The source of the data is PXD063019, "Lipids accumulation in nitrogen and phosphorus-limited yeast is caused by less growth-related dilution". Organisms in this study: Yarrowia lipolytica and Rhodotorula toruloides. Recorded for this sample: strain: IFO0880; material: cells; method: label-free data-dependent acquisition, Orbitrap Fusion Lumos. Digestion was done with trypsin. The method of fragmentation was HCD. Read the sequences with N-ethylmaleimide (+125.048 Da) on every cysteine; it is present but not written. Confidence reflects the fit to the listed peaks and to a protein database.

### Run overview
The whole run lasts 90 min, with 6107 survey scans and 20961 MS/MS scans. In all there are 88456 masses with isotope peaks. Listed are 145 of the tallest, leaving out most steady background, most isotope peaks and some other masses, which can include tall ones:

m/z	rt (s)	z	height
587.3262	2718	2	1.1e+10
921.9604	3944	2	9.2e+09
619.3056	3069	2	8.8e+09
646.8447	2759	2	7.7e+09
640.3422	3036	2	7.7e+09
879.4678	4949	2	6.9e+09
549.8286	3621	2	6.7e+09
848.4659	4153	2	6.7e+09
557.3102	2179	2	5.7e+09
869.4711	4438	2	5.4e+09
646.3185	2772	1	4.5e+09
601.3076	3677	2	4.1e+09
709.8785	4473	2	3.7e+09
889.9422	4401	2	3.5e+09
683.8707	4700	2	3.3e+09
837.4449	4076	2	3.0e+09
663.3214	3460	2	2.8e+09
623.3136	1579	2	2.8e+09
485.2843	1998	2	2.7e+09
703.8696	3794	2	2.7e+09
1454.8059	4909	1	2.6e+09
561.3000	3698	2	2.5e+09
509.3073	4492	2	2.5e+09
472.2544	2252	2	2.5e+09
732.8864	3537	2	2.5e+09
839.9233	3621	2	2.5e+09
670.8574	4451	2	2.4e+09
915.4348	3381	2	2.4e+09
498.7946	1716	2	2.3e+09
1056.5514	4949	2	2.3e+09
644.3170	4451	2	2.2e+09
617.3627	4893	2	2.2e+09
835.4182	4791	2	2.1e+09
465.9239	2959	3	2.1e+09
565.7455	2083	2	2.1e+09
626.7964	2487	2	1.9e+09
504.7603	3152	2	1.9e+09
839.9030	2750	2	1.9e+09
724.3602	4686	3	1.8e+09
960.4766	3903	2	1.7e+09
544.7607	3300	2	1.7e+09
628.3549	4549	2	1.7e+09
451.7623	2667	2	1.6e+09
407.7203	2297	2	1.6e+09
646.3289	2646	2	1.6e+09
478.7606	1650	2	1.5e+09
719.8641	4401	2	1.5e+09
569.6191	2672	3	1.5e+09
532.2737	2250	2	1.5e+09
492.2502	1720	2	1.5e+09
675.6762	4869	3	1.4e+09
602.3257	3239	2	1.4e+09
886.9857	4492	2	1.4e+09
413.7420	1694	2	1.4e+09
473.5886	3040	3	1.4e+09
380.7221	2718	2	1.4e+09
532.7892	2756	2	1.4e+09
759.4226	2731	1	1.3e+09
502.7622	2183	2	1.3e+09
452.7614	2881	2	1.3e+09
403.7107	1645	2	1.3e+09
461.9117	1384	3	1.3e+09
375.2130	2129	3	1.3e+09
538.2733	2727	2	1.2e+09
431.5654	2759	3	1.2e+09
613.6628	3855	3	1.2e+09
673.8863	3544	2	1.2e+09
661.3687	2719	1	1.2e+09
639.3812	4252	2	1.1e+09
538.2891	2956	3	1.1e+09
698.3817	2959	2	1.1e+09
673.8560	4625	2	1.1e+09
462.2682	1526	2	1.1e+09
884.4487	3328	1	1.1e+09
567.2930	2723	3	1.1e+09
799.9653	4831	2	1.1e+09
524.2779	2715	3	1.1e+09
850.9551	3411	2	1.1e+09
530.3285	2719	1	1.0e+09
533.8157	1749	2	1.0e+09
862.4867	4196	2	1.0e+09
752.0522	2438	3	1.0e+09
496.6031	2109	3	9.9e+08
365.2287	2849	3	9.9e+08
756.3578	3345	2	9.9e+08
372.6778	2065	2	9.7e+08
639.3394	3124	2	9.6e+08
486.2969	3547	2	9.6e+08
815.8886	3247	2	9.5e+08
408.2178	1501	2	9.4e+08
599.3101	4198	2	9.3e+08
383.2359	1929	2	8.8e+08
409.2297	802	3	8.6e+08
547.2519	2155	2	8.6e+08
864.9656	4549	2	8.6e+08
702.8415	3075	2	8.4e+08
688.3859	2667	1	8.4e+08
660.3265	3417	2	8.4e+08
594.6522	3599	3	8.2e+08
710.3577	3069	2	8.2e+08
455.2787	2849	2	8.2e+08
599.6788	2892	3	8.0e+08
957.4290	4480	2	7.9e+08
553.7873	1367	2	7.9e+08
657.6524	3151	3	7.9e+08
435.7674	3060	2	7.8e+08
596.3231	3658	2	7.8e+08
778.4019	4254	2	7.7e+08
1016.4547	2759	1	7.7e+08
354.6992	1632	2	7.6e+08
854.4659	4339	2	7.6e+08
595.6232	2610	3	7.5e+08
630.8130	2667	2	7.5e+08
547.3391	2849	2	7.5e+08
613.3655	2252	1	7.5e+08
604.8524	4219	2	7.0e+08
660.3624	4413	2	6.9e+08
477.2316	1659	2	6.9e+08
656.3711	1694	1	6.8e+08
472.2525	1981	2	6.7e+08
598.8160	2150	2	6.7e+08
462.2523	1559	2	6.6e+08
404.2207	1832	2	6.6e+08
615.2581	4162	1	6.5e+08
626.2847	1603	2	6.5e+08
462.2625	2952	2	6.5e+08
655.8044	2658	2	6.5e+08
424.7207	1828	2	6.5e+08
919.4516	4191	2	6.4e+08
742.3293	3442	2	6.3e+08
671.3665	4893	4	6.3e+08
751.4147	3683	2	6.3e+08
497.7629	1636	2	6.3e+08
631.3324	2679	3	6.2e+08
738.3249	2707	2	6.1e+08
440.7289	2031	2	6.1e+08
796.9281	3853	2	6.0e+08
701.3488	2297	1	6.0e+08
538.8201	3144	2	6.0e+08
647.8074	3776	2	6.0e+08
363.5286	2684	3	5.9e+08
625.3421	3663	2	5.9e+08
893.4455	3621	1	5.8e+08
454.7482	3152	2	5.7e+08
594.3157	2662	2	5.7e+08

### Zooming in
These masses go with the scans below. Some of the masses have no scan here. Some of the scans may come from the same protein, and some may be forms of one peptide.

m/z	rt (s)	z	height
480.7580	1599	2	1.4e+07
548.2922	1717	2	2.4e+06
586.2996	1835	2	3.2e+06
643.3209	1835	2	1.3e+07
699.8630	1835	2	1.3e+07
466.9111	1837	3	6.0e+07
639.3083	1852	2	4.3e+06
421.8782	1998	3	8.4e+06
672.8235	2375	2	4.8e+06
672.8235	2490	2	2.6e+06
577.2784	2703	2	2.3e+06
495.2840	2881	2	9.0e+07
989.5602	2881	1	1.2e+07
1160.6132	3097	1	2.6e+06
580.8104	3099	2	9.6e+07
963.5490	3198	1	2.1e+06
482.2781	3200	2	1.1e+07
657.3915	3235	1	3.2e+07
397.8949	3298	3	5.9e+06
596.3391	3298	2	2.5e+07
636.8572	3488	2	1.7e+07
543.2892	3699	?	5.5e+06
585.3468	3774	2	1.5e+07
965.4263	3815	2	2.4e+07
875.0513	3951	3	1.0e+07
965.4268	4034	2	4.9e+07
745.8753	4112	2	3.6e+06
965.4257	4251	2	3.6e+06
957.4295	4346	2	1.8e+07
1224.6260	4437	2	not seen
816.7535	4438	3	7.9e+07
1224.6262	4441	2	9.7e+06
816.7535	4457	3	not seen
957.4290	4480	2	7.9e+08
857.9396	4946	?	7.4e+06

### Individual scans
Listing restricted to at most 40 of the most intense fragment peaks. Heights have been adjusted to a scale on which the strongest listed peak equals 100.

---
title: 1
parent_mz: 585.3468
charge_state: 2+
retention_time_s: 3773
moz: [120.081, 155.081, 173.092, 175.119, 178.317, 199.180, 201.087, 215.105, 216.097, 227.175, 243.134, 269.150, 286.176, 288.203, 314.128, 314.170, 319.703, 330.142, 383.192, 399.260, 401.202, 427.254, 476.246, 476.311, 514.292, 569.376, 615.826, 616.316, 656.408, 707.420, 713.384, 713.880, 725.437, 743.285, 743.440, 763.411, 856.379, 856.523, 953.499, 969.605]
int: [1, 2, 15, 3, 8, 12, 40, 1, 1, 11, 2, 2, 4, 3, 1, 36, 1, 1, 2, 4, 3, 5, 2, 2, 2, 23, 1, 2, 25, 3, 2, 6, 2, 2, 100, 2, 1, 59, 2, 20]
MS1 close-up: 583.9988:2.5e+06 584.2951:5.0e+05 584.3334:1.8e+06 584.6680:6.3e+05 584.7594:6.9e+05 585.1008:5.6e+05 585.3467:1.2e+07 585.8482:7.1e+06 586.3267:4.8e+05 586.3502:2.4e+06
Peptide candidates: {"AEILSSPAILR": "99%"}
Protein: Transcription factor (Rt10032_c07g3055, A0A511KF85)
Peak identities: y1 at 175.119; y2 at 288.203; y5 at 569.376; y6 at 656.408; y7 at 743.440; y8 at 856.523; y9 at 969.605; b2 at 201.087; b3 at 314.170; b4 at 427.254; y6-H2O^2 at 319.703; a2 at 173.092; a3 at 286.176; a4 at 399.260; internal IL-CO at 199.180; internal IL at 227.175; internal EI at 243.134

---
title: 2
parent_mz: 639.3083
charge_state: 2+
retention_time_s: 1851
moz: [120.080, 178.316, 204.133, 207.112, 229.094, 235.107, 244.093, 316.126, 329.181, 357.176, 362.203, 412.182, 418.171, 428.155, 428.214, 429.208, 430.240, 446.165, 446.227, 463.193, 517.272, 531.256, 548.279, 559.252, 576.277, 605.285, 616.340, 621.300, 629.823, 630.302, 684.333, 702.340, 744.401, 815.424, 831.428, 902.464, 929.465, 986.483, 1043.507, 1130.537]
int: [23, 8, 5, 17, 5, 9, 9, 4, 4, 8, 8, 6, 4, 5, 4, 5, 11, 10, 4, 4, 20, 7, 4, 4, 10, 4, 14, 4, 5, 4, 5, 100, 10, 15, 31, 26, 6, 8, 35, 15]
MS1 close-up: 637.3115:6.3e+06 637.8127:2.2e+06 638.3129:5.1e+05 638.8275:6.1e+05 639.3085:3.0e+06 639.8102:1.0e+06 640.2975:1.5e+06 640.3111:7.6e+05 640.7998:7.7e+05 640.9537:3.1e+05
Peptide candidates: {"FSGGNLPNEGTGK": "99%"}
Protein: FGENESH: predicted gene_17.15 protein (FGENESH: predicted gene_17.15, A0A0K3CVH3)
Peak identities: y2 at 204.133; y4 at 362.203; y6 at 605.285; y7 at 702.340; y8 at 815.424; y9 at 929.465; y10 at 986.483; y11 at 1043.507; y12 at 1130.537; b2 at 235.107; b5 at 463.193; b6 at 576.277; y7-H2O at 684.333; b5-NH3 at 446.165; b6-NH3 at 559.252; a2 at 207.112; a6 at 548.279; precursor-H2O^2 at 630.302; internal GGN at 229.094; internal NE at 244.093; internal SGGN at 316.126; imm F at 120.080

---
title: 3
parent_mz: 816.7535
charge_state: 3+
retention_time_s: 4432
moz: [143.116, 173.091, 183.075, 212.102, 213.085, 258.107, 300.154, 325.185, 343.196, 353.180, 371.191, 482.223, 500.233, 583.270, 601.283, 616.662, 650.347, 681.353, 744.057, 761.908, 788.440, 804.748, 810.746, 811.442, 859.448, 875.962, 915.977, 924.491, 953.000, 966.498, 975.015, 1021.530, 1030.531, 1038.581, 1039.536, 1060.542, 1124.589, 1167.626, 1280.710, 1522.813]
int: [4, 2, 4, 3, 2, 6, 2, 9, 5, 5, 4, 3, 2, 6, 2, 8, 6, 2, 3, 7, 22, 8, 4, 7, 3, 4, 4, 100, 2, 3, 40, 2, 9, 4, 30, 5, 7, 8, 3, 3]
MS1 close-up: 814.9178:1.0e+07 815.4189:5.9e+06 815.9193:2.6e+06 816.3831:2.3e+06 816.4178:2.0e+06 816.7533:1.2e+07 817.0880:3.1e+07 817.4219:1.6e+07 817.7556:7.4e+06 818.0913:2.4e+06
Peptide candidates: {"EAGLETPEVNQIELHPFLQQR": "99%"}
Protein: FGENESH: predicted gene_17.15 protein (FGENESH: predicted gene_17.15, A0A0K3CVH3)
Peak identities: y6 at 788.440; y8 at 1038.581; y9 at 1167.626; y10 at 1280.710; y12 at 1522.813; y12^2 at 761.908; y13^2 at 811.442; y14^2 at 875.962; y15^2 at 924.491; y16^2 at 975.015; y17^2 at 1039.536; y19^2 at 1124.589; b3 at 258.107; b4 at 371.191; b5 at 500.233; b6 at 601.283; y15-NH3^2 at 915.977; y16-NH3^2 at 966.498; y17-H2O^2 at 1030.531; b2-H2O at 183.075; b4-H2O at 353.180; b5-H2O at 482.223; b6-H2O at 583.270; a2 at 173.091; a4 at 343.196; precursor-H2O^3 at 810.746; internal GLE at 300.154; internal PEVNQI at 681.353

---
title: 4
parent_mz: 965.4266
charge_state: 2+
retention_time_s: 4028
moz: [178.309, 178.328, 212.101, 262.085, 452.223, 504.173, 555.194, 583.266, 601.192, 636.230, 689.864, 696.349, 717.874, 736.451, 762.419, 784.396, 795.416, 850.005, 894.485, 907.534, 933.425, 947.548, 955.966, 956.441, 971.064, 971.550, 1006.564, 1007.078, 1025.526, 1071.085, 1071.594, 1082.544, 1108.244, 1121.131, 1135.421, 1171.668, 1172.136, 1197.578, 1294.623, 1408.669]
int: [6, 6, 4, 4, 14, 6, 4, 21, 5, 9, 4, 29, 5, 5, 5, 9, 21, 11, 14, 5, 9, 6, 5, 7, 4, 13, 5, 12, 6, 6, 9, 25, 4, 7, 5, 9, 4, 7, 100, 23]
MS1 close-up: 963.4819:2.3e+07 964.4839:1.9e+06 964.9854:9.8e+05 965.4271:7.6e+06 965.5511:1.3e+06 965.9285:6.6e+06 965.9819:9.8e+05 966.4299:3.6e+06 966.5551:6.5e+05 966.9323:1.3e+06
Peptide candidates: {"TGESM(ox)NPDGMVVLMNYR": "99%"}
Protein: Translationally-controlled tumor protein homolog (FGENESH: predicted gene_1.141, A0A0K3C766)
Peak identities: y3 at 452.223; y4 at 583.266; y5 at 696.349; y6 at 795.416; y7 at 894.485; y8 at 1025.526; y9 at 1082.544; y10 at 1197.578; y11 at 1294.623; y12 at 1408.669; b6 at 636.230; b5-H2O at 504.173; precursor-CH4SO^2 at 933.425; internal NP at 212.101; internal M(ox)N at 262.085

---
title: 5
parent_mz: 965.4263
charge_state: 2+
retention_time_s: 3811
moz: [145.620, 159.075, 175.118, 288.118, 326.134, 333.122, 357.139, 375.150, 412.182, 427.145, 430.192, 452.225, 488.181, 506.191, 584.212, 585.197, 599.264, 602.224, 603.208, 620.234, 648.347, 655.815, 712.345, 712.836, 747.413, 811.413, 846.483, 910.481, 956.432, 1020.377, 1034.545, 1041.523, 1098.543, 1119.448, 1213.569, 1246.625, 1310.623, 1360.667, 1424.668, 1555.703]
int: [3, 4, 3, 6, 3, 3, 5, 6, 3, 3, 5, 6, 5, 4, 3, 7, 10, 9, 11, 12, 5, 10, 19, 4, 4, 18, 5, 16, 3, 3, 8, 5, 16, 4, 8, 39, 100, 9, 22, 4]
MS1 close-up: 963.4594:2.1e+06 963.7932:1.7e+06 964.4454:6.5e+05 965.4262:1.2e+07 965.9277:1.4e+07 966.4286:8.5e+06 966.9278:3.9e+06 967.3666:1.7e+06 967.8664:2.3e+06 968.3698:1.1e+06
Peptide candidates: {"TGESMNPDGMVVLM(ox)NYR": "99%"}
Protein: Translationally-controlled tumor protein homolog (FGENESH: predicted gene_1.141, A0A0K3C766)
Peak identities: y1 at 175.118; y3 at 452.225; y4 at 599.264; y5 at 712.345; y6 at 811.413; y7 at 910.481; y8 at 1041.523; y9 at 1098.543; y10 at 1213.569; y11 at 1310.623; y11^2 at 655.815; y12 at 1424.668; y12^2 at 712.836; y13 at 1555.703; b2 at 159.075; b3 at 288.118; b4 at 375.150; b5 at 506.191; b6 at 620.234; b10 at 1020.377; b11 at 1119.448; y5-CH4SO at 648.347; y6-CH4SO at 747.413; y7-CH4SO at 846.483; y9-CH4SO at 1034.545; y11-CH4SO at 1246.625; y12-CH4SO at 1360.667; b4-H2O at 357.139; b5-H2O at 488.181; b6-H2O at 602.224; b6-NH3 at 603.208; precursor-H2O^2 at 956.432; internal SMN at 333.122

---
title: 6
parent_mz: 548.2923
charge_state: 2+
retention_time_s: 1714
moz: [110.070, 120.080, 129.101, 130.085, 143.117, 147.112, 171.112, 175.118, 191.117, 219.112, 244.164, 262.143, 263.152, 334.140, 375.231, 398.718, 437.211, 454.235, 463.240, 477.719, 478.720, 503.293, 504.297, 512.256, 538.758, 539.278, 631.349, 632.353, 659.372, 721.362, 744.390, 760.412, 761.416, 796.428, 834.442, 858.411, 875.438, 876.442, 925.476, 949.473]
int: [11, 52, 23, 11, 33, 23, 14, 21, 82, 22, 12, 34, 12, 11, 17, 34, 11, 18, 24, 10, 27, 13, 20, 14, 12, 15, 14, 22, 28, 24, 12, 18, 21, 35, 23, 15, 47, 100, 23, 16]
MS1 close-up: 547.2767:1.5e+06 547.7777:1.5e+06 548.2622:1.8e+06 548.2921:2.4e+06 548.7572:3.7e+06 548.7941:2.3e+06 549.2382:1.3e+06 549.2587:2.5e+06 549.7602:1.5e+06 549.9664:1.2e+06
Peptide candidates: {"GIEHGNLIDK": "99%"}
Protein: Transcription factor (Rt10032_c07g3055, A0A511KF85)
Peak identities: y1 at 147.112; y2 at 262.143; y3 at 375.231; y6 at 659.372; y7 at 796.428; y7^2 at 398.718; y8 at 925.476; y8^2 at 463.240; b2 at 171.112; b4 at 437.211; b7 at 721.362; b8 at 834.442; b9 at 949.473; y1-H2O at 129.101; y1-NH3 at 130.085; y8-H2O^2 at 454.235; a2 at 143.117; precursor-H2O^2 at 539.278; imm H at 110.070

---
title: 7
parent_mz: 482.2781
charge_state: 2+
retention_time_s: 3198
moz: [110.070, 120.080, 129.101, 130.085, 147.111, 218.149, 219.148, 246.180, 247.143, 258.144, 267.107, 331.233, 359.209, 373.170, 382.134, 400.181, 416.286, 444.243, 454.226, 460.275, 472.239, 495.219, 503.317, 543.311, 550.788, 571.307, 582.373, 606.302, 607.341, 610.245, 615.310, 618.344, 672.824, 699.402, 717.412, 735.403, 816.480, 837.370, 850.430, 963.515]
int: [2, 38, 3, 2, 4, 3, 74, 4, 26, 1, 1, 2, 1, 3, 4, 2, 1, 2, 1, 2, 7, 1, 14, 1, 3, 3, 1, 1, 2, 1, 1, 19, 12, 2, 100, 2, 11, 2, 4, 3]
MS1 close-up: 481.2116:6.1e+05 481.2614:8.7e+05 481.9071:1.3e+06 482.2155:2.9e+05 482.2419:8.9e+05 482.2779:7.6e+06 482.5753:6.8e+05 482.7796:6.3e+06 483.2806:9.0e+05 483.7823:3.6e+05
Peptide candidates: {"FVVDSGLVK": "99%"}
Protein: RNA helicase (FGENESH: predicted gene_7.395, A0A0K3CEK2)
Peak identities: y1 at 147.111; y2 at 246.180; y4 at 416.286; y5 at 503.317; y6 at 618.344; y7 at 717.412; y7^2 at 359.209; y8 at 816.480; b2 at 247.143; y1-H2O at 129.101; y1-NH3 at 130.085; y7-H2O at 699.402; a2 at 219.148; internal SGL at 258.144; internal DSGL at 373.170; imm F at 120.080
Probably co-isolated: VDEHIDGAFEIAK/3 at m/z 481.91, with y2 at 218.149; y3 at 331.233; y4 at 460.275; y5 at 607.341; y7 at 735.403; b8 at 837.370; y8 at 850.430; y9 at 963.515

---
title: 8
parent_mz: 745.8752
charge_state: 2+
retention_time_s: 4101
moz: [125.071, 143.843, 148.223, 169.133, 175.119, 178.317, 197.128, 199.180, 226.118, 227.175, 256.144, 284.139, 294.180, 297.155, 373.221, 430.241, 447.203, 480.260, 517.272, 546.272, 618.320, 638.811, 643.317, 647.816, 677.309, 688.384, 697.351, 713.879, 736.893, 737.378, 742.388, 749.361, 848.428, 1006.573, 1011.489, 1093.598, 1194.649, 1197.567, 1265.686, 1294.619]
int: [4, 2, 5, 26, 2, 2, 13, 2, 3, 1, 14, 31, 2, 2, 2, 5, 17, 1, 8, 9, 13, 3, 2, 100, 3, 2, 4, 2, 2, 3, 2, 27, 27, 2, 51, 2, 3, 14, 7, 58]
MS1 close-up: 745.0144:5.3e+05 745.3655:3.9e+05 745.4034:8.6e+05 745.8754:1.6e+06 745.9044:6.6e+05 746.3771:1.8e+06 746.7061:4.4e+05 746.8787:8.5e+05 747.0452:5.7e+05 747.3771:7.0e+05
Peptide candidates: {"PVPWYVMTSGPTR": "99%"}
Protein: UDP-N-acetylglucosamine diphosphorylase (FGENESH: predicted gene_1.634, A0A0K3C7I8)
Peak identities: y1 at 175.119; y3 at 373.221; y4 at 430.241; y5 at 517.272; y6 at 618.320; y7 at 749.361; y8 at 848.428; y9 at 1011.489; y10 at 1197.567; y11 at 1294.619; y11^2 at 647.816; y12^2 at 697.351; b2 at 197.128; b3 at 294.180; b4 at 480.260; b5 at 643.317; b6 at 742.388; y11-H2O^2 at 638.811; a2 at 169.133; internal PW-CO at 256.144; internal PW at 284.139; internal PWY at 447.203; internal VPWY at 546.272; internal PWYVM at 677.309

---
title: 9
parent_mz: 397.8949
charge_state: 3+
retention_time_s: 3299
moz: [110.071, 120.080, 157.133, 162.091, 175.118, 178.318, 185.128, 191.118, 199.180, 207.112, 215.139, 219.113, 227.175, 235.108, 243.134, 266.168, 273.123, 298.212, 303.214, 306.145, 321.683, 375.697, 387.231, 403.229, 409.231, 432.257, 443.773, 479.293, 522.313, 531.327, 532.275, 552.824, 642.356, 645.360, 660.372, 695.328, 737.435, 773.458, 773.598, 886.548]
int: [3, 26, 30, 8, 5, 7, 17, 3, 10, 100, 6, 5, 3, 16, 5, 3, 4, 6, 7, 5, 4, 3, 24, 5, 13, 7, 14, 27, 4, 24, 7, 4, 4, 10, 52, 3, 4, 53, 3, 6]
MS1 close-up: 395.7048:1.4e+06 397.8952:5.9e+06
Peptide candidates: {"SFALLEVERK": "99%"}
Protein: UDP-N-acetylglucosamine diphosphorylase (FGENESH: predicted gene_1.634, A0A0K3C7I8)
Peak identities: y2 at 303.214; y3 at 432.257; y4 at 531.327; y4^2 at 266.168; y5 at 660.372; y6 at 773.458; y6^2 at 387.231; y7 at 886.548; y7^2 at 443.773; y8^2 at 479.293; y9^2 at 552.824; b2 at 235.108; b3 at 306.145; y5-H2O at 642.356; y5-H2O^2 at 321.683; a2 at 207.112; internal AL-CO at 157.133; internal AL at 185.128; internal FA-CO at 191.118; internal LL-CO at 199.180; internal LE-CO at 215.139; internal FA at 219.113; internal LL at 227.175; internal LE at 243.134; internal ALL at 298.212; imm F at 120.080

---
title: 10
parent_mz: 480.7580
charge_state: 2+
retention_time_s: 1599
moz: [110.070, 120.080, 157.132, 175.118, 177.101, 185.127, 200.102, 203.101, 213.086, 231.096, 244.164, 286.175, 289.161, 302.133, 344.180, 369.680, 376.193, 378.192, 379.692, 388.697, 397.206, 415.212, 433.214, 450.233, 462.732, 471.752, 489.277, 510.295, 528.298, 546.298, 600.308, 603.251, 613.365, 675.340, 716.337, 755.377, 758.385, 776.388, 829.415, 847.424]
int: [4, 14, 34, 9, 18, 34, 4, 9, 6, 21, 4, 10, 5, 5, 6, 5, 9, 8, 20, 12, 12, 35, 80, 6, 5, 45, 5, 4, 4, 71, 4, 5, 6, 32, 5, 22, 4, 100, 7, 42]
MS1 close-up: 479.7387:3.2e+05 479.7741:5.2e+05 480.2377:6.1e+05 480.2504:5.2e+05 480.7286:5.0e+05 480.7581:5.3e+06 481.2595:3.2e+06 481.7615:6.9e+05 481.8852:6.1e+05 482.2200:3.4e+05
Peptide candidates: {"IATELGSGGR": "99%"}
Protein: Cytoplasm protein (Rt10032_c15g5565, A0A511KMF0)
Peak identities: y1 at 175.118; y3 at 289.161; y4 at 376.193; y5 at 433.214; y6 at 546.298; y7 at 675.340; y8 at 776.388; y8^2 at 388.697; y9 at 847.424; b2 at 185.127; b3 at 286.175; b5 at 528.298; y8-H2O^2 at 379.692; y9-H2O at 829.415; b4-H2O at 397.206; b5-H2O at 510.295; a2 at 157.132; precursor-H2O^2 at 471.752; internal TE-CO at 203.101; internal TE-H2O at 213.086; internal TE at 231.096; internal ATE at 302.133; internal TEL at 344.180

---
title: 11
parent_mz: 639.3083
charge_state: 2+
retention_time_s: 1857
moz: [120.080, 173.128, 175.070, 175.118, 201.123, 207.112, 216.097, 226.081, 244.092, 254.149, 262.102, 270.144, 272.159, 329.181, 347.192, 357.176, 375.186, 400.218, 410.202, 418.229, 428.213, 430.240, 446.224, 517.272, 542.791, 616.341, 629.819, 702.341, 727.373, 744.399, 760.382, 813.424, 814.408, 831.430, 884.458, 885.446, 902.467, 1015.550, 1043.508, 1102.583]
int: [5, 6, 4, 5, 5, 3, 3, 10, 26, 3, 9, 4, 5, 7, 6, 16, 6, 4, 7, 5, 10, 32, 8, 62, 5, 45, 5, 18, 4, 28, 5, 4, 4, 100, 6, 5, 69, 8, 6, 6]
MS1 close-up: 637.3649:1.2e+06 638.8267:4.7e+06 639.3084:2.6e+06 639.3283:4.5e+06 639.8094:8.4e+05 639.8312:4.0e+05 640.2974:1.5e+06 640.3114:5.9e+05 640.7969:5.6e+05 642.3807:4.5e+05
Peptide candidates: {"FSGGNLPNEGTGK": "60%"}
Protein: FGENESH: predicted gene_17.15 protein (FGENESH: predicted gene_17.15, A0A0K3CVH3), if the peptide is right
Peak identities: y7 at 702.341; y11 at 1043.508; a2 at 207.112; imm F at 120.080

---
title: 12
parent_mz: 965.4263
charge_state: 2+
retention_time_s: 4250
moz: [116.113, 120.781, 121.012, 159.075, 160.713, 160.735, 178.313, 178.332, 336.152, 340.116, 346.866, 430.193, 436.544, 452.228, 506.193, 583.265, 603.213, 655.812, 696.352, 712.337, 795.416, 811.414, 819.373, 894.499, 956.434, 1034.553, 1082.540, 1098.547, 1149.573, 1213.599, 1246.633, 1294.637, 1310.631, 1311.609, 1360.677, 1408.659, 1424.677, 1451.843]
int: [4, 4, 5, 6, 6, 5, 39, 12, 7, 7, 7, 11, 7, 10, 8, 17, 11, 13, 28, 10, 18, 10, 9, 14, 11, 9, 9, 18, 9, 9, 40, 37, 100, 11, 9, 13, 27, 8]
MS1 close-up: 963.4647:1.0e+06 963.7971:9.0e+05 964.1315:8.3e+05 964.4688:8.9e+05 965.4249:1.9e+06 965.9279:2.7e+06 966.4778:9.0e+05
The same precursor as scan 5, but 7 min later. A modification may sit on another residue here, which would move the fragments between the two sites. The peaks in common include scan 5's b2, b5, y3, y9, y11, y11^2 and y12.
Peptide candidates: {"TGESMNPDGM(ox)VVLMNYR": "99%"}
Protein: Translationally-controlled tumor protein homolog (FGENESH: predicted gene_1.141, A0A0K3C766)
Peak identities: y3 at 452.228; y4 at 583.265; y5 at 696.352; y6 at 795.416; y7 at 894.499; y9 at 1098.547; y11 at 1310.631; y11^2 at 655.812; y12 at 1424.677; b2 at 159.075; b5 at 506.193; y9-CH4SO at 1034.553; y10-CH4SO at 1149.573; y11-CH4SO at 1246.633; y12-CH4SO at 1360.677; b6-NH3 at 603.213; precursor-H2O^2 at 956.434

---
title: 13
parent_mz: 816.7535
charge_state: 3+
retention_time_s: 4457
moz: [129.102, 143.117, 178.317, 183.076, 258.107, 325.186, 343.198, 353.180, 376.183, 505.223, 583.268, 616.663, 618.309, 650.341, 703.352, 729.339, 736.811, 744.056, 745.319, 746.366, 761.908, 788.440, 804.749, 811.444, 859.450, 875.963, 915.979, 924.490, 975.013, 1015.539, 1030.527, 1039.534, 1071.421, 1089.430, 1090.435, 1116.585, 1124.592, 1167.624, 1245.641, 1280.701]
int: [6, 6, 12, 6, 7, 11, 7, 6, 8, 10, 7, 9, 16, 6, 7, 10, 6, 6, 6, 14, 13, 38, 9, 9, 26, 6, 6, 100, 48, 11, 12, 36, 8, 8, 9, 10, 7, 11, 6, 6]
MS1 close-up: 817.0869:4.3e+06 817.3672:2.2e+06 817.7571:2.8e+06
Same precursor as scan 3 and at about the same time. Shared peaks include scan 3's y10, y12^2, y13^2, y14^2, y15^2, y16^2, y17^2 and y19^2.
Peptide candidates: {"EAGLETPEVNQIELHPFLQQR": "99%"}
Protein: FGENESH: predicted gene_17.15 protein (FGENESH: predicted gene_17.15, A0A0K3CVH3)
Peak identities: y6 at 788.440; y9 at 1167.624; y10 at 1280.701; y12^2 at 761.908; y13^2 at 811.444; y14^2 at 875.963; y15^2 at 924.490; y16^2 at 975.013; y17^2 at 1039.534; y19^2 at 1124.592; b3 at 258.107; y15-NH3^2 at 915.979; y17-H2O^2 at 1030.527; b2-H2O at 183.076; b4-H2O at 353.180; b6-H2O at 583.268
Probably co-isolated: EGNDLYHEMIETGVIQLENDK/3 at m/z 816.38, with y3 at 376.183; y4 at 505.223; y5 at 618.309; y6 at 746.366; y7 at 859.450; y9 at 1015.539; b9 at 1089.430; y10 at 1116.585

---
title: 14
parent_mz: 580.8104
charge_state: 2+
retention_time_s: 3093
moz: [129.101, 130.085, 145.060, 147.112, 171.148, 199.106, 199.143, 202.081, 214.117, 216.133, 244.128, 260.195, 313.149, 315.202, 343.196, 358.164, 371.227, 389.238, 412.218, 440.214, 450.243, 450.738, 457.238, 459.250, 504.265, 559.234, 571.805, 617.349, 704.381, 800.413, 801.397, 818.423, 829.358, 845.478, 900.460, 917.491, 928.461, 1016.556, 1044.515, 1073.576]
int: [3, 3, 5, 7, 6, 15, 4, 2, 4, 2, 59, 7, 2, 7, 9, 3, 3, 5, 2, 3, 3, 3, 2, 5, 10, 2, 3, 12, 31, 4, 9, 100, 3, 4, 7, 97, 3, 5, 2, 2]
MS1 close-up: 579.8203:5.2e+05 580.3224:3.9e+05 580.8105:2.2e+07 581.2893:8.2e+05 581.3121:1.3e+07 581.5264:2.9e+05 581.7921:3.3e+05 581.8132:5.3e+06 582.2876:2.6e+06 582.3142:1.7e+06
Peptide candidates: {"SGVVNSLDELK": "99%"}
Protein: UDP-N-acetylglucosamine diphosphorylase (FGENESH: predicted gene_1.634, A0A0K3C7I8)
Peak identities: y1 at 147.112; y2 at 260.195; y3 at 389.238; y4 at 504.265; y5 at 617.349; y6 at 704.381; y7 at 818.423; y8 at 917.491; y8^2 at 459.250; y9 at 1016.556; y10 at 1073.576; b2 at 145.060; b3 at 244.128; b4 at 343.196; b5 at 457.238; y1-H2O at 129.101; y1-NH3 at 130.085; y3-H2O at 371.227; y7-H2O at 800.413; y7-NH3 at 801.397; y8-NH3 at 900.460; y8-H2O^2 at 450.243; y8-NH3^2 at 450.738; b5-NH3 at 440.214; a3 at 216.133; a4 at 315.202; precursor-H2O^2 at 571.805; internal VV-CO at 171.148; internal VV at 199.143; internal NS at 202.081; internal VN at 214.117

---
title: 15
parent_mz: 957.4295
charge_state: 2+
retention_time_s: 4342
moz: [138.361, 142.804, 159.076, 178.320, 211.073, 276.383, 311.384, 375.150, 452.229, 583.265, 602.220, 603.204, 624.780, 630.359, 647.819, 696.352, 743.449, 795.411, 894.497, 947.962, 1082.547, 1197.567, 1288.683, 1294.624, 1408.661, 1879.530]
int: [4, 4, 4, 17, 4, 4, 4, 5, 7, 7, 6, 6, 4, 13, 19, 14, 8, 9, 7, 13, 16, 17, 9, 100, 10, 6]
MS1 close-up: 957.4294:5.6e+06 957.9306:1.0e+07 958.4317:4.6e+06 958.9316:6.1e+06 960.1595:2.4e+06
Against scan 5, this peptide measures about 15.99 Da lighter. Recurring here: that scan's b2, b4 and y3. Moved by the same mass: that scan's y4 to 583.265, y5 to 696.352, y6 to 795.411, y7 to 894.497, y9 to 1082.547.
Peptide candidates: {"TGESMNPDGMVVLMNYR": "99%"}
Protein: Translationally-controlled tumor protein homolog (FGENESH: predicted gene_1.141, A0A0K3C766)
Peak identities: y3 at 452.229; y4 at 583.265; y5 at 696.352; y6 at 795.411; y7 at 894.497; y9 at 1082.547; y10 at 1197.567; y11 at 1294.624; y11^2 at 647.819; y12 at 1408.661; b2 at 159.076; b4 at 375.150; b6-H2O at 602.220; b6-NH3 at 603.204

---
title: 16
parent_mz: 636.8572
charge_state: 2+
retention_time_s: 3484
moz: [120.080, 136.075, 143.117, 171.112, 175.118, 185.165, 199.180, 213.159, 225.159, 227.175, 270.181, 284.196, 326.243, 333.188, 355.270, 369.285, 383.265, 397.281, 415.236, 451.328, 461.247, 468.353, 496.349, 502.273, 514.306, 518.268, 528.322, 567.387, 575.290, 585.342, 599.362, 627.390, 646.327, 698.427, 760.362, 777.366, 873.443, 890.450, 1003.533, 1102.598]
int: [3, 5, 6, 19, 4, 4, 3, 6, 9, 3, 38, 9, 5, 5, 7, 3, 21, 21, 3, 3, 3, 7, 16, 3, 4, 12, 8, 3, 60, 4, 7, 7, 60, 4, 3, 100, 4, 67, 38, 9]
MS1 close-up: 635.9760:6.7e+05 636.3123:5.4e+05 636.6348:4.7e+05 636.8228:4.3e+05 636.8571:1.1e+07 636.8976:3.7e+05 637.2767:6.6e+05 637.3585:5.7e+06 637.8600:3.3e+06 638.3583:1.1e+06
Peptide candidates: {"VAVLLMAGGQGTR": "99%"}
Protein: UDP-N-acetylglucosamine diphosphorylase (FGENESH: predicted gene_1.634, A0A0K3C7I8)
Peak identities: y1 at 175.118; y3 at 333.188; y4 at 461.247; y5 at 518.268; y6 at 575.290; y7 at 646.327; y8 at 777.366; y9 at 890.450; y10 at 1003.533; y10^2 at 502.273; y11 at 1102.598; b2 at 171.112; b3 at 270.181; b4 at 383.265; b5 at 496.349; b6 at 627.390; b7 at 698.427; a2 at 143.117; a4 at 355.270; a5 at 468.353; internal VL-CO at 185.165; internal LL-CO at 199.180; internal VL at 213.159; internal LL at 227.175; internal AVL at 284.196; internal VLL at 326.243; internal AVLL at 397.281

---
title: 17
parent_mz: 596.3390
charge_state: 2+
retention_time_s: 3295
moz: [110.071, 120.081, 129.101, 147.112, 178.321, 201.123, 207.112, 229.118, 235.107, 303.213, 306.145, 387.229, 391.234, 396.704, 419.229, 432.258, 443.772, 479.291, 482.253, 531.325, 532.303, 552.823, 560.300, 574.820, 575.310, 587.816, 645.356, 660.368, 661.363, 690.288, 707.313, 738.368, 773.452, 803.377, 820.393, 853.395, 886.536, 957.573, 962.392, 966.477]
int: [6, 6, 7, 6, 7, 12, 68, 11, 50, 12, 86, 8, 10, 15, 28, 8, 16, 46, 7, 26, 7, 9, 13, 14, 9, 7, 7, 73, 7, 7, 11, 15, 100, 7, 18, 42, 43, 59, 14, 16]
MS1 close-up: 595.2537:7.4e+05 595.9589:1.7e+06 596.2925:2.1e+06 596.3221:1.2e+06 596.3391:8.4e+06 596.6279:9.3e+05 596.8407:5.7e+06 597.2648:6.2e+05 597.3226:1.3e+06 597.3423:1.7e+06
The same neutral mass as scan 9, in a different charge state and at about the same time. Shared peaks include scan 9's y4, y5, y6, y6^2, y7, y7^2, y8^2 and y9^2.
Peptide candidates: {"SFALLEVERK": "99%"}
Protein: UDP-N-acetylglucosamine diphosphorylase (FGENESH: predicted gene_1.634, A0A0K3C7I8)
Peak identities: y1 at 147.112; y2 at 303.213; y3 at 432.258; y4 at 531.325; y5 at 660.368; y6 at 773.452; y6^2 at 387.229; y7 at 886.536; y7^2 at 443.772; y8 at 957.573; y8^2 at 479.291; y9^2 at 552.823; b2 at 235.107; b3 at 306.145; b4 at 419.229; y1-H2O at 129.101; a2 at 207.112; a4 at 391.234; internal EV-CO at 201.123; internal EV at 229.118; imm F at 120.081

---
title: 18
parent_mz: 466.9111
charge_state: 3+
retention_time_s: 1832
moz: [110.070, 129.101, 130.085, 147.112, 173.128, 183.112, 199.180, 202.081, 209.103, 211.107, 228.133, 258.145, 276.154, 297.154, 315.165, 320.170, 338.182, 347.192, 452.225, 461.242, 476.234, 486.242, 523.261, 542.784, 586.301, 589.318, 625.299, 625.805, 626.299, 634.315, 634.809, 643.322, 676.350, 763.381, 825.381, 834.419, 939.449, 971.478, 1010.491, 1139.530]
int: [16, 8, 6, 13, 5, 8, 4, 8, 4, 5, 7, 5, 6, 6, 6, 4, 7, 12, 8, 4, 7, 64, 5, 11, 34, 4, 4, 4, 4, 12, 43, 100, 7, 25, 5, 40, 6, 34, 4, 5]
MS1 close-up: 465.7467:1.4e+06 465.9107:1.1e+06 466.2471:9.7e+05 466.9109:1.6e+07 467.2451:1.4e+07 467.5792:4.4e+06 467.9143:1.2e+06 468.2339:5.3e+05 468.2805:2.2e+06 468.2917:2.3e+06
Peptide candidates: {"INSIHASSLEAEK": "99%"}
Protein: UDP-N-acetylglucosamine diphosphorylase (FGENESH: predicted gene_1.634, A0A0K3C7I8)
Peak identities: y1 at 147.112; y2 at 276.154; y3 at 347.192; y4 at 476.234; y5 at 589.318; y6 at 676.350; y7 at 763.381; y8 at 834.419; y9 at 971.478; y9^2 at 486.242; y10^2 at 542.784; y11^2 at 586.301; y12^2 at 643.322; b2 at 228.133; b3 at 315.165; y1-H2O at 129.101; y1-NH3 at 130.085; y2-H2O at 258.145; y12-H2O^2 at 634.315; y12-NH3^2 at 634.809; b2-NH3 at 211.107; b3-H2O at 297.154; internal NS at 202.081; internal HA at 209.103; internal SIH-H2O at 320.170; internal SIH at 338.182; internal NSIH at 452.225; imm H at 110.070

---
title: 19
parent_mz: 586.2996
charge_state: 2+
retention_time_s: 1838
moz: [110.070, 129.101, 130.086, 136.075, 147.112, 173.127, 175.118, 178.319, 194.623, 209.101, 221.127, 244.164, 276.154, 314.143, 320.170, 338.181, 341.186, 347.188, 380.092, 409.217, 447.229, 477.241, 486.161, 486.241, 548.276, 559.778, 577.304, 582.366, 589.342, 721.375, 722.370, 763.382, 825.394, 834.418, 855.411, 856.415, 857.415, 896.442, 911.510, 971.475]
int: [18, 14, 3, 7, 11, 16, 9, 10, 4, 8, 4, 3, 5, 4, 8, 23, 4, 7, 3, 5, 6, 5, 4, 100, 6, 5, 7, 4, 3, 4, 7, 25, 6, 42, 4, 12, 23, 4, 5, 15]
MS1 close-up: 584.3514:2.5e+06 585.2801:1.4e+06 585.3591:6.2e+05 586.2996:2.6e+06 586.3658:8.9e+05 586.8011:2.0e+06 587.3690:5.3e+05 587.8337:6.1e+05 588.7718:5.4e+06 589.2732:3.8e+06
Relative to scan 18, the neutral mass is about 227.13 Da lighter. Recurring here: scan 18's y1, y2, y3, y7, y8, y9 and y9^2.
Peptide candidates: {"SIHASSLEAEK": "99%"}
Protein: UDP-N-acetylglucosamine diphosphorylase (FGENESH: predicted gene_1.634, A0A0K3C7I8)
Peak identities: y1 at 147.112; y2 at 276.154; y3 at 347.188; y7 at 763.382; y8 at 834.418; y9 at 971.475; y9^2 at 486.241; b3 at 338.181; b4 at 409.217; b9 at 896.442; y1-H2O at 129.101; y1-NH3 at 130.086; y9-H2O^2 at 477.241; b3-H2O at 320.170; a2 at 173.127; internal HA at 209.101; imm H at 110.070

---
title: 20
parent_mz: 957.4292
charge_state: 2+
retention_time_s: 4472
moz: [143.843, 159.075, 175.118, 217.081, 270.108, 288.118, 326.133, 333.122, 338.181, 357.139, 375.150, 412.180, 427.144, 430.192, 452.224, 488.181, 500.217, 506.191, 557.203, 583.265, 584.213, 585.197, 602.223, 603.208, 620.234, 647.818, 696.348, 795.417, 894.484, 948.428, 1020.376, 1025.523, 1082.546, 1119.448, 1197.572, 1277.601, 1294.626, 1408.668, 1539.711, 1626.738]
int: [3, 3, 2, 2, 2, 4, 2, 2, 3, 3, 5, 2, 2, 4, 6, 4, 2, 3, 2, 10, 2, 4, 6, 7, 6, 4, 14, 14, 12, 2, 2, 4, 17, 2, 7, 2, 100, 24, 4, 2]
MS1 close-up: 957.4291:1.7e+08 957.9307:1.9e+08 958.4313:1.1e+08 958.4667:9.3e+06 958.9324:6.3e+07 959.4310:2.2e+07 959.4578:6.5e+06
Same precursor as scan 15, but 2 min later. Shared peaks include that scan's y5, y6, y7, y9, y10, y11, y11^2 and y12.
Peptide candidates: {"TGESMNPDGMVVLMNYR": "99%"}
Protein: Translationally-controlled tumor protein homolog (FGENESH: predicted gene_1.141, A0A0K3C766)
Peak identities: y1 at 175.118; y2 at 338.181; y3 at 452.224; y4 at 583.265; y5 at 696.348; y6 at 795.417; y7 at 894.484; y8 at 1025.523; y9 at 1082.546; y10 at 1197.572; y11 at 1294.626; y11^2 at 647.818; y12 at 1408.668; y13 at 1539.711; y14 at 1626.738; b2 at 159.075; b3 at 288.118; b4 at 375.150; b5 at 506.191; b6 at 620.234; b10 at 1020.376; b11 at 1119.448; y11-NH3 at 1277.601; b3-H2O at 270.108; b4-H2O at 357.139; b5-H2O at 488.181; b6-H2O at 602.223; b6-NH3 at 603.208; precursor-H2O^2 at 948.428; internal ES at 217.081; internal SMN at 333.122; internal PDGMV at 500.217

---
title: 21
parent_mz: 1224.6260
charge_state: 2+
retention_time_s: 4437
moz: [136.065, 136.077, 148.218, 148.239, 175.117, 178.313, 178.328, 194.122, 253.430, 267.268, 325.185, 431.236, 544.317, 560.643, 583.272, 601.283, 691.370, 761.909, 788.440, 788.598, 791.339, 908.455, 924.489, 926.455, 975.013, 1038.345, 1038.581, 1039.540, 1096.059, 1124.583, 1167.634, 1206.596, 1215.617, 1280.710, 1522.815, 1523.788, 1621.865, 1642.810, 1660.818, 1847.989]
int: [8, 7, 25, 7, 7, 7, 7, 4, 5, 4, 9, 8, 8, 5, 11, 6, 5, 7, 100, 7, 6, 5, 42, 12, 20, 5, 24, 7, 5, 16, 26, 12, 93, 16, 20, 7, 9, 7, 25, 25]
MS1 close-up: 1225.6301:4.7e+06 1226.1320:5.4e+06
Same neutral mass as scan 3, in a different charge state and at about the same time. The peaks in common include that scan's y9, y10, y12, y12^2, y15^2, y16^2, y17^2 and y19^2.
Peptide candidates: {"EAGLETPEVNQIELHPFLQQR": "99%"}
Protein: FGENESH: predicted gene_17.15 protein (FGENESH: predicted gene_17.15, A0A0K3CVH3)
Peak identities: y1 at 175.117; y3 at 431.236; y4 at 544.317; y6 at 788.440; y8 at 1038.581; y9 at 1167.634; y10 at 1280.710; y12 at 1522.815; y12^2 at 761.909; y13 at 1621.865; y15 at 1847.989; y15^2 at 924.489; y16^2 at 975.013; y17^2 at 1039.540; y18^2 at 1096.059; y19^2 at 1124.583; b6 at 601.283; b9 at 926.455; b14 at 1523.788; b15 at 1660.818; b6-H2O at 583.272; b15-H2O at 1642.810; precursor-H2O^2 at 1215.617

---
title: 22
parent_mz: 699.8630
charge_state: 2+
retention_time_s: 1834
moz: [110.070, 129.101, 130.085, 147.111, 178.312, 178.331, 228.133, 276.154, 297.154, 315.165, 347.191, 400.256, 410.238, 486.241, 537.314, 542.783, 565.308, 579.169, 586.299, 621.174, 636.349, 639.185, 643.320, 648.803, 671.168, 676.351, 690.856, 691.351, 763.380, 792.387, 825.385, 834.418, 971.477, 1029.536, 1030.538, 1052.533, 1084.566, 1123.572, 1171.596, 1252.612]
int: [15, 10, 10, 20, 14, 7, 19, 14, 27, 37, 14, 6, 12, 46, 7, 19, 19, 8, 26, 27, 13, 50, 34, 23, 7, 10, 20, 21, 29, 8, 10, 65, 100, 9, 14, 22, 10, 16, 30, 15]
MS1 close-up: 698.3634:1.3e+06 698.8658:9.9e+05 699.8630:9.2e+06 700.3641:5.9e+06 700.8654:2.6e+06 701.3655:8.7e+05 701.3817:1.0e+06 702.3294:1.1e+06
The same neutral mass as scan 18, at another charge and at about the same time. Recurring here: that scan's y6, y7, y8, y9, y9^2, y10^2, y11^2 and y12^2.
Peptide candidates: {"INSIHASSLEAEK": "99%"}
Protein: UDP-N-acetylglucosamine diphosphorylase (FGENESH: predicted gene_1.634, A0A0K3C7I8)
Peak identities: y1 at 147.111; y2 at 276.154; y3 at 347.191; y6 at 676.351; y7 at 763.380; y8 at 834.418; y9 at 971.477; y9^2 at 486.241; y10 at 1084.566; y10^2 at 542.783; y11 at 1171.596; y11^2 at 586.299; y12^2 at 643.320; b2 at 228.133; b3 at 315.165; b5 at 565.308; b6 at 636.349; b10 at 1052.533; b11 at 1123.572; b12 at 1252.612; y1-H2O at 129.101; y1-NH3 at 130.085; b3-H2O at 297.154; b4-H2O at 410.238; a5 at 537.314; precursor-H2O^2 at 690.856; precursor-NH3^2 at 691.351; imm H at 110.070

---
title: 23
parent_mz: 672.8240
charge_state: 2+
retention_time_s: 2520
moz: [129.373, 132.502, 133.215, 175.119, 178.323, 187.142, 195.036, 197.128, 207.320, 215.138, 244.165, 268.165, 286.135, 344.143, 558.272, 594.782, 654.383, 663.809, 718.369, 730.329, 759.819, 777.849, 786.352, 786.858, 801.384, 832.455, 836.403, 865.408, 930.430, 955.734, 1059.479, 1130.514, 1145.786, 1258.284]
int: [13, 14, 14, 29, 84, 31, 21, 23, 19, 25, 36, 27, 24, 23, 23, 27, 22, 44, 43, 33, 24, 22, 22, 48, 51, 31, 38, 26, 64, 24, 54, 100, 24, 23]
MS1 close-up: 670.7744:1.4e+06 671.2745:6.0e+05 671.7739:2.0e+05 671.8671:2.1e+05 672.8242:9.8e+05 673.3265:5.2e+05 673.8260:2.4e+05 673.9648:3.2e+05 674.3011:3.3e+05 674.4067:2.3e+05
Peptide candidates: {"LTAEEQSTFYR": "99%"}
Protein: UDP-N-acetylglucosamine diphosphorylase (FGENESH: predicted gene_1.634, A0A0K3C7I8)
Peak identities: y1 at 175.119; y6 at 801.384; y7 at 930.430; y8 at 1059.479; y9 at 1130.514; b2 at 215.138; b2-H2O at 197.128; b3-H2O at 268.165; a2 at 187.142; precursor-H2O^2 at 663.809

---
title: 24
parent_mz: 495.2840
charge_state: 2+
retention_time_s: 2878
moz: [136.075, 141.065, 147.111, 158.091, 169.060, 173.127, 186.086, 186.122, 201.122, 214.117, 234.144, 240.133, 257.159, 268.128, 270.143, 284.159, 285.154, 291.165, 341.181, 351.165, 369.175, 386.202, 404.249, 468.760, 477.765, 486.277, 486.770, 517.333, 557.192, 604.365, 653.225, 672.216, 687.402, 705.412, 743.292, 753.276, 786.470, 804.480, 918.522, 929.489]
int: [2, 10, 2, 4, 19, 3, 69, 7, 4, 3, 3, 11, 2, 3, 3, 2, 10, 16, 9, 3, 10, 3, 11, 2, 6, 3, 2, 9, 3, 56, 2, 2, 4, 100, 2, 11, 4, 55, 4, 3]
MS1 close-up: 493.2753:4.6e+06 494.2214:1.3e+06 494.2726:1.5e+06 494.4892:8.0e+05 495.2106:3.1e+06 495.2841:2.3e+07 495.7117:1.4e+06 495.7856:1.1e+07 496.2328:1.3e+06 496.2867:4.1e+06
Peptide candidates: {"ANVTSLLGSK": "99%"}
Protein: NAD(P)H-hydrate epimerase (Rt10032_c02g1009, A0A511K9I0)
Peak identities: y1 at 147.111; y2 at 234.144; y3 at 291.165; y4 at 404.249; y5 at 517.333; y6 at 604.365; y7 at 705.412; y8 at 804.480; y9 at 918.522; b2 at 186.086; b3 at 285.154; b4 at 386.202; y7-H2O at 687.402; y8-H2O at 786.470; b2-NH3 at 169.060; b3-NH3 at 268.128; b4-NH3 at 369.175; a2 at 158.091; a3 at 257.159; precursor-H2O^2 at 486.277; precursor-NH3^2 at 486.770; internal VT-CO at 173.127; internal NV-CO at 186.122; internal VT at 201.122; internal NV at 214.117

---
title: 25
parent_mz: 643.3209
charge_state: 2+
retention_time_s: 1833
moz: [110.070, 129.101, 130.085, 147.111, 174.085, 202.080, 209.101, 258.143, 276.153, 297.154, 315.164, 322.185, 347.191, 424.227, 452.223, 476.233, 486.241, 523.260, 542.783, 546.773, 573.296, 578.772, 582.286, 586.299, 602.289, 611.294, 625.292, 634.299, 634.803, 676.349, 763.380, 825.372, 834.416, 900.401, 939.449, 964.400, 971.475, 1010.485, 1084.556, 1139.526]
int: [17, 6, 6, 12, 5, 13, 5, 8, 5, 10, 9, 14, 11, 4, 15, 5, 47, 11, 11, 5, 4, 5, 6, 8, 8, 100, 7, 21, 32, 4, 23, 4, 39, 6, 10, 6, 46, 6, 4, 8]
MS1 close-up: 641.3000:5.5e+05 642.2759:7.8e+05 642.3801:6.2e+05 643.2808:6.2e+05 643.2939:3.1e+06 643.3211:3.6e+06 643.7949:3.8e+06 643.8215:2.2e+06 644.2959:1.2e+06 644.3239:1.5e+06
Against scan 22, this peptide measures about 113.08 Da lighter. The two peak together, so the shorter may have broken off the longer in the ion source. Recurring here: that scan's y6, y7, y8, y9, y9^2, y10, y10^2 and y11^2. Shifted by that mass: that scan's b3 to 202.080 (b2 here), b5 to 452.223 (b4 here), b6 to 523.260 (b5 here), b10 to 939.449 (b9 here), b11 to 1010.485 (b10 here).
Peptide candidates: {"NSIHASSLEAEK": "99%"}
Protein: UDP-N-acetylglucosamine diphosphorylase (FGENESH: predicted gene_1.634, A0A0K3C7I8)
Peak identities: y1 at 147.111; y2 at 276.153; y3 at 347.191; y4 at 476.233; y6 at 676.349; y7 at 763.380; y8 at 834.416; y9 at 971.475; y9^2 at 486.241; y10 at 1084.556; y10^2 at 542.783; y11^2 at 586.299; b2 at 202.080; b3 at 315.164; b4 at 452.223; b5 at 523.260; b9 at 939.449; b10 at 1010.485; b11 at 1139.526; y1-H2O at 129.101; y1-NH3 at 130.085; y2-H2O at 258.143; b3-H2O at 297.154; a2 at 174.085; a4 at 424.227; precursor-NH3^2 at 634.803; internal HA at 209.101; internal IHA at 322.185; imm H at 110.070

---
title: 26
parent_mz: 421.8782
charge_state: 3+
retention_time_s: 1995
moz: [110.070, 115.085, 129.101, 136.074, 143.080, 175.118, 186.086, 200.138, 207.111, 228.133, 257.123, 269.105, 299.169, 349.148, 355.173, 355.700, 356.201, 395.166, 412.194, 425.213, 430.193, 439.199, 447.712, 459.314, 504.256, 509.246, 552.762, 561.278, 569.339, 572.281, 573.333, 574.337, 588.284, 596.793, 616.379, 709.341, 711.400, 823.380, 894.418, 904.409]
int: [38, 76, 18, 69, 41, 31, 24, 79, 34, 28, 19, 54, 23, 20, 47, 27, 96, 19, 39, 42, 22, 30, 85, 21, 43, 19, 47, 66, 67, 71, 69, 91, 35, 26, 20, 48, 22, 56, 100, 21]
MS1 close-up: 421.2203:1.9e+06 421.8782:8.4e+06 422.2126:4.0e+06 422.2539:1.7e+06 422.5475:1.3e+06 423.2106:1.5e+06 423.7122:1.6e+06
Peptide candidates: {"AANIANHFYSR": "99%"}
Protein: UDP-N-acetylglucosamine diphosphorylase (FGENESH: predicted gene_1.634, A0A0K3C7I8)
Peak identities: y1 at 175.118; y3 at 425.213; y4 at 572.281; y5 at 709.341; y5^2 at 355.173; y6 at 823.380; y6^2 at 412.194; y7 at 894.418; y7^2 at 447.712; y8^2 at 504.256; y9^2 at 561.278; y10^2 at 596.793; b2 at 143.080; b3 at 257.123; y7-NH3^2 at 439.199; y9-NH3^2 at 552.762; y10-NH3^2 at 588.284; a2 at 115.085; internal AN at 186.086; internal NI-CO at 200.138; internal NI at 228.133; internal ANI at 299.169; imm H at 110.070; imm Y at 136.074

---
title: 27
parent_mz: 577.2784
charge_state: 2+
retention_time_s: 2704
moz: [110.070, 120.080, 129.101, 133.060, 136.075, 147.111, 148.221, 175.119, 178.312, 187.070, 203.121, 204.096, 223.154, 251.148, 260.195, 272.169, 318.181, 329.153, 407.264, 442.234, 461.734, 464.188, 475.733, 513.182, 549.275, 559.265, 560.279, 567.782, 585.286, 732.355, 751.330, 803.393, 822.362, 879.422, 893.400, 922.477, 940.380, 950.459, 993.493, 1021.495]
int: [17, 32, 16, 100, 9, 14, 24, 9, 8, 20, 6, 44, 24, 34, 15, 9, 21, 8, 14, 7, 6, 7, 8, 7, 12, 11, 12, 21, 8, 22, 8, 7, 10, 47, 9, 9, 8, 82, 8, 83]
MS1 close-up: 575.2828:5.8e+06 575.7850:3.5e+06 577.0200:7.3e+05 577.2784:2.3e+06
Peptide candidates: {"KPTEEFFAAN": "99%"}
Protein: UDP-N-acetylglucosamine diphosphorylase (FGENESH: predicted gene_1.634, A0A0K3C7I8)
Peak identities: y1 at 133.060; y2 at 204.096; b5 at 585.286; b6 at 732.355; b7 at 879.422; b8 at 950.459; b8^2 at 475.733; b9 at 1021.495; y2-NH3 at 187.070; internal PTEEFF at 751.330; imm F at 120.080

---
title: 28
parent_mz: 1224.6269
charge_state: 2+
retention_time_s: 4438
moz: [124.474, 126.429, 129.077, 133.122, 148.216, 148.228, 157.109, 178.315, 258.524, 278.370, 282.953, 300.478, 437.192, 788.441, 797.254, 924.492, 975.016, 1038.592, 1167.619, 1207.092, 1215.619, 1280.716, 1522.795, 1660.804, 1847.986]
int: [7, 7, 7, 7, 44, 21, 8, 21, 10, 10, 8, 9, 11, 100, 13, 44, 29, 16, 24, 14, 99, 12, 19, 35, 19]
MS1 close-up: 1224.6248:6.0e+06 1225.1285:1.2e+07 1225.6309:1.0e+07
The same neutral mass as scan 3, at another charge and at about the same time. Recurring here: scan 3's y6, y8, y9, y10, y12, y15^2 and y16^2.
Peptide candidates: {"EAGLETPEVNQIELHPFLQQR": "90%"}
Protein: FGENESH: predicted gene_17.15 protein (FGENESH: predicted gene_17.15, A0A0K3CVH3)
Peak identities: y6 at 788.441; y8 at 1038.592; y9 at 1167.619; y10 at 1280.716; y12 at 1522.795; y15 at 1847.986; y15^2 at 924.492; y16^2 at 975.016; b15 at 1660.804; y1-H2O at 157.109; precursor-H2O^2 at 1215.619

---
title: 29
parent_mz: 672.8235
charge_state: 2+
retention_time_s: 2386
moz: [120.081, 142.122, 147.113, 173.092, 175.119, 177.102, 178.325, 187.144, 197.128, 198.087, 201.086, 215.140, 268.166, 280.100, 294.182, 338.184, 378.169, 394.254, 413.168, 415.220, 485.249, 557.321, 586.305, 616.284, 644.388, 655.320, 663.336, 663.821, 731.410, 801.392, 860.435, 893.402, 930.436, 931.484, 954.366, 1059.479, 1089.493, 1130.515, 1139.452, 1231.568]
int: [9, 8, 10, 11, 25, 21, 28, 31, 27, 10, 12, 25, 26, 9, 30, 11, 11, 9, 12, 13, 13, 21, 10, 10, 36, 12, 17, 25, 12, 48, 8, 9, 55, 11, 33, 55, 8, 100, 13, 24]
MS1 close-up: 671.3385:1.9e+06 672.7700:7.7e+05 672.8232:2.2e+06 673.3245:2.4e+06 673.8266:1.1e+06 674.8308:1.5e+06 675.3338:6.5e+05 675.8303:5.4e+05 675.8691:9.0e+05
The same precursor as scan 23, but 2 min earlier. Recurring here: that scan's b2, y1, y6, y7, y8 and y9.
Peptide candidates: {"LTAEEQSTFYR": "99%"}
Protein: UDP-N-acetylglucosamine diphosphorylase (FGENESH: predicted gene_1.634, A0A0K3C7I8)
Peak identities: y1 at 175.119; y2 at 338.184; y3 at 485.249; y4 at 586.305; y6 at 801.392; y7 at 930.436; y8 at 1059.479; y9 at 1130.515; y10 at 1231.568; y10^2 at 616.284; b2 at 215.140; b4 at 415.220; y5-H2O at 655.320; b2-H2O at 197.128; b3-H2O at 268.166; a2 at 187.144; precursor-H2O^2 at 663.821; internal TA at 173.092; internal AE at 201.086; imm F at 120.081

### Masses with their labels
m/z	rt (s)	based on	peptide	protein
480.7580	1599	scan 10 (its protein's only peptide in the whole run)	IATELGSGGR	Cytoplasm protein (A0A511KMF0) (rests on one peptide)
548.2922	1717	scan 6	GIEHGNLIDK	Transcription factor (A0A511KF85)
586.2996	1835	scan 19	SIHASSLEAEK	UDP-N-acetylglucosamine diphosphorylase (A0A0K3C7I8)
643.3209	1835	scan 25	NSIHASSLEAEK	UDP-N-acetylglucosamine diphosphorylase (A0A0K3C7I8)
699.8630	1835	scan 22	INSIHASSLEAEK	UDP-N-acetylglucosamine diphosphorylase (A0A0K3C7I8)
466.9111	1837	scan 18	INSIHASSLEAEK	UDP-N-acetylglucosamine diphosphorylase (A0A0K3C7I8)
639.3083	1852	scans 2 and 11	FSGGNLPNEGTGK	FGENESH: predicted gene_17.15 protein (A0A0K3CVH3)
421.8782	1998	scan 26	AANIANHFYSR	UDP-N-acetylglucosamine diphosphorylase (A0A0K3C7I8)
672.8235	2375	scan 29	LTAEEQSTFYR	UDP-N-acetylglucosamine diphosphorylase (A0A0K3C7I8)
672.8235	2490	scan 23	LTAEEQSTFYR	UDP-N-acetylglucosamine diphosphorylase (A0A0K3C7I8)
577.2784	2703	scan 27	KPTEEFFAAN	UDP-N-acetylglucosamine diphosphorylase (A0A0K3C7I8)
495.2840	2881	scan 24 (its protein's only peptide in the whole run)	ANVTSLLGSK	NAD(P)H-hydrate epimerase (A0A511K9I0) (rests on one peptide)
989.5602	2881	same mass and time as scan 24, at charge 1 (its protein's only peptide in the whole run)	ANVTSLLGSK	NAD(P)H-hydrate epimerase (A0A511K9I0) (rests on one peptide)
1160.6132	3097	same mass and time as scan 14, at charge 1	SGVVNSLDELK	UDP-N-acetylglucosamine diphosphorylase (A0A0K3C7I8)
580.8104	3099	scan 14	SGVVNSLDELK	UDP-N-acetylglucosamine diphosphorylase (A0A0K3C7I8)
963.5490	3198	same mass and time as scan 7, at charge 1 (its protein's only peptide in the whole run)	FVVDSGLVK	RNA helicase (A0A0K3CEK2) (rests on one peptide)
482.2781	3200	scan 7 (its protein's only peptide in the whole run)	FVVDSGLVK	RNA helicase (A0A0K3CEK2) (rests on one peptide)
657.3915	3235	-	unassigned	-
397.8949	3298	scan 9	SFALLEVERK	UDP-N-acetylglucosamine diphosphorylase (A0A0K3C7I8)
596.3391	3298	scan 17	SFALLEVERK	UDP-N-acetylglucosamine diphosphorylase (A0A0K3C7I8)
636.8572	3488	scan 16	VAVLLMAGGQGTR	UDP-N-acetylglucosamine diphosphorylase (A0A0K3C7I8)
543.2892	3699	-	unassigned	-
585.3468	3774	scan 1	AEILSSPAILR	Transcription factor (A0A511KF85)
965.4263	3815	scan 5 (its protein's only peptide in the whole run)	TGESMNPDGMVVLM(ox)NYR	Translationally-controlled tumor protein homolog (A0A0K3C766) (rests on one peptide)
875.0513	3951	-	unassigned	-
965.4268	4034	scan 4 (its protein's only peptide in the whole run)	TGESM(ox)NPDGMVVLMNYR	Translationally-controlled tumor protein homolog (A0A0K3C766) (rests on one peptide)
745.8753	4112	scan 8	PVPWYVMTSGPTR	UDP-N-acetylglucosamine diphosphorylase (A0A0K3C7I8)
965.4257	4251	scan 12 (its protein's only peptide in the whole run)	TGESMNPDGM(ox)VVLMNYR	Translationally-controlled tumor protein homolog (A0A0K3C766) (rests on one peptide)
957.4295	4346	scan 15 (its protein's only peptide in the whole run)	TGESMNPDGMVVLMNYR	Translationally-controlled tumor protein homolog (A0A0K3C766) (rests on one peptide)
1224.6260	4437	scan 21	EAGLETPEVNQIELHPFLQQR	FGENESH: predicted gene_17.15 protein (A0A0K3CVH3)
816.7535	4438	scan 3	EAGLETPEVNQIELHPFLQQR	FGENESH: predicted gene_17.15 protein (A0A0K3CVH3)
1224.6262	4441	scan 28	EAGLETPEVNQIELHPFLQQR	FGENESH: predicted gene_17.15 protein (A0A0K3CVH3)
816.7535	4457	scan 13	EAGLETPEVNQIELHPFLQQR	FGENESH: predicted gene_17.15 protein (A0A0K3CVH3)
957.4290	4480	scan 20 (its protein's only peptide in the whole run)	TGESMNPDGMVVLMNYR	Translationally-controlled tumor protein homolog (A0A0K3C766) (rests on one peptide)
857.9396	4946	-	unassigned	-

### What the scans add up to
- Scans 1 and 6: 2 peptides of Transcription factor (Rt10032_c07g3055, A0A511KF85). These scans cover residues 304-313 and 396-406 of its 1179 residues.
- Scans 2, 3, 13, 21 and 28: 2 peptides of FGENESH: predicted gene_17.15 protein (FGENESH: predicted gene_17.15, A0A0K3CVH3). These scans cover residues 428-440 and 543-563 of its 676 residues. Scan 11 may belong here too.
- Scans 8, 9, 14, 16, 17, 18, 19, 22, 23, 25, 26, 27 and 29: 10 peptides of UDP-N-acetylglucosamine diphosphorylase (FGENESH: predicted gene_1.634, A0A0K3C7I8). These scans cover residues 31-41, 51-63, 107-119, 159-181, 335-345, 402-411 and 480-490 of its 494 residues.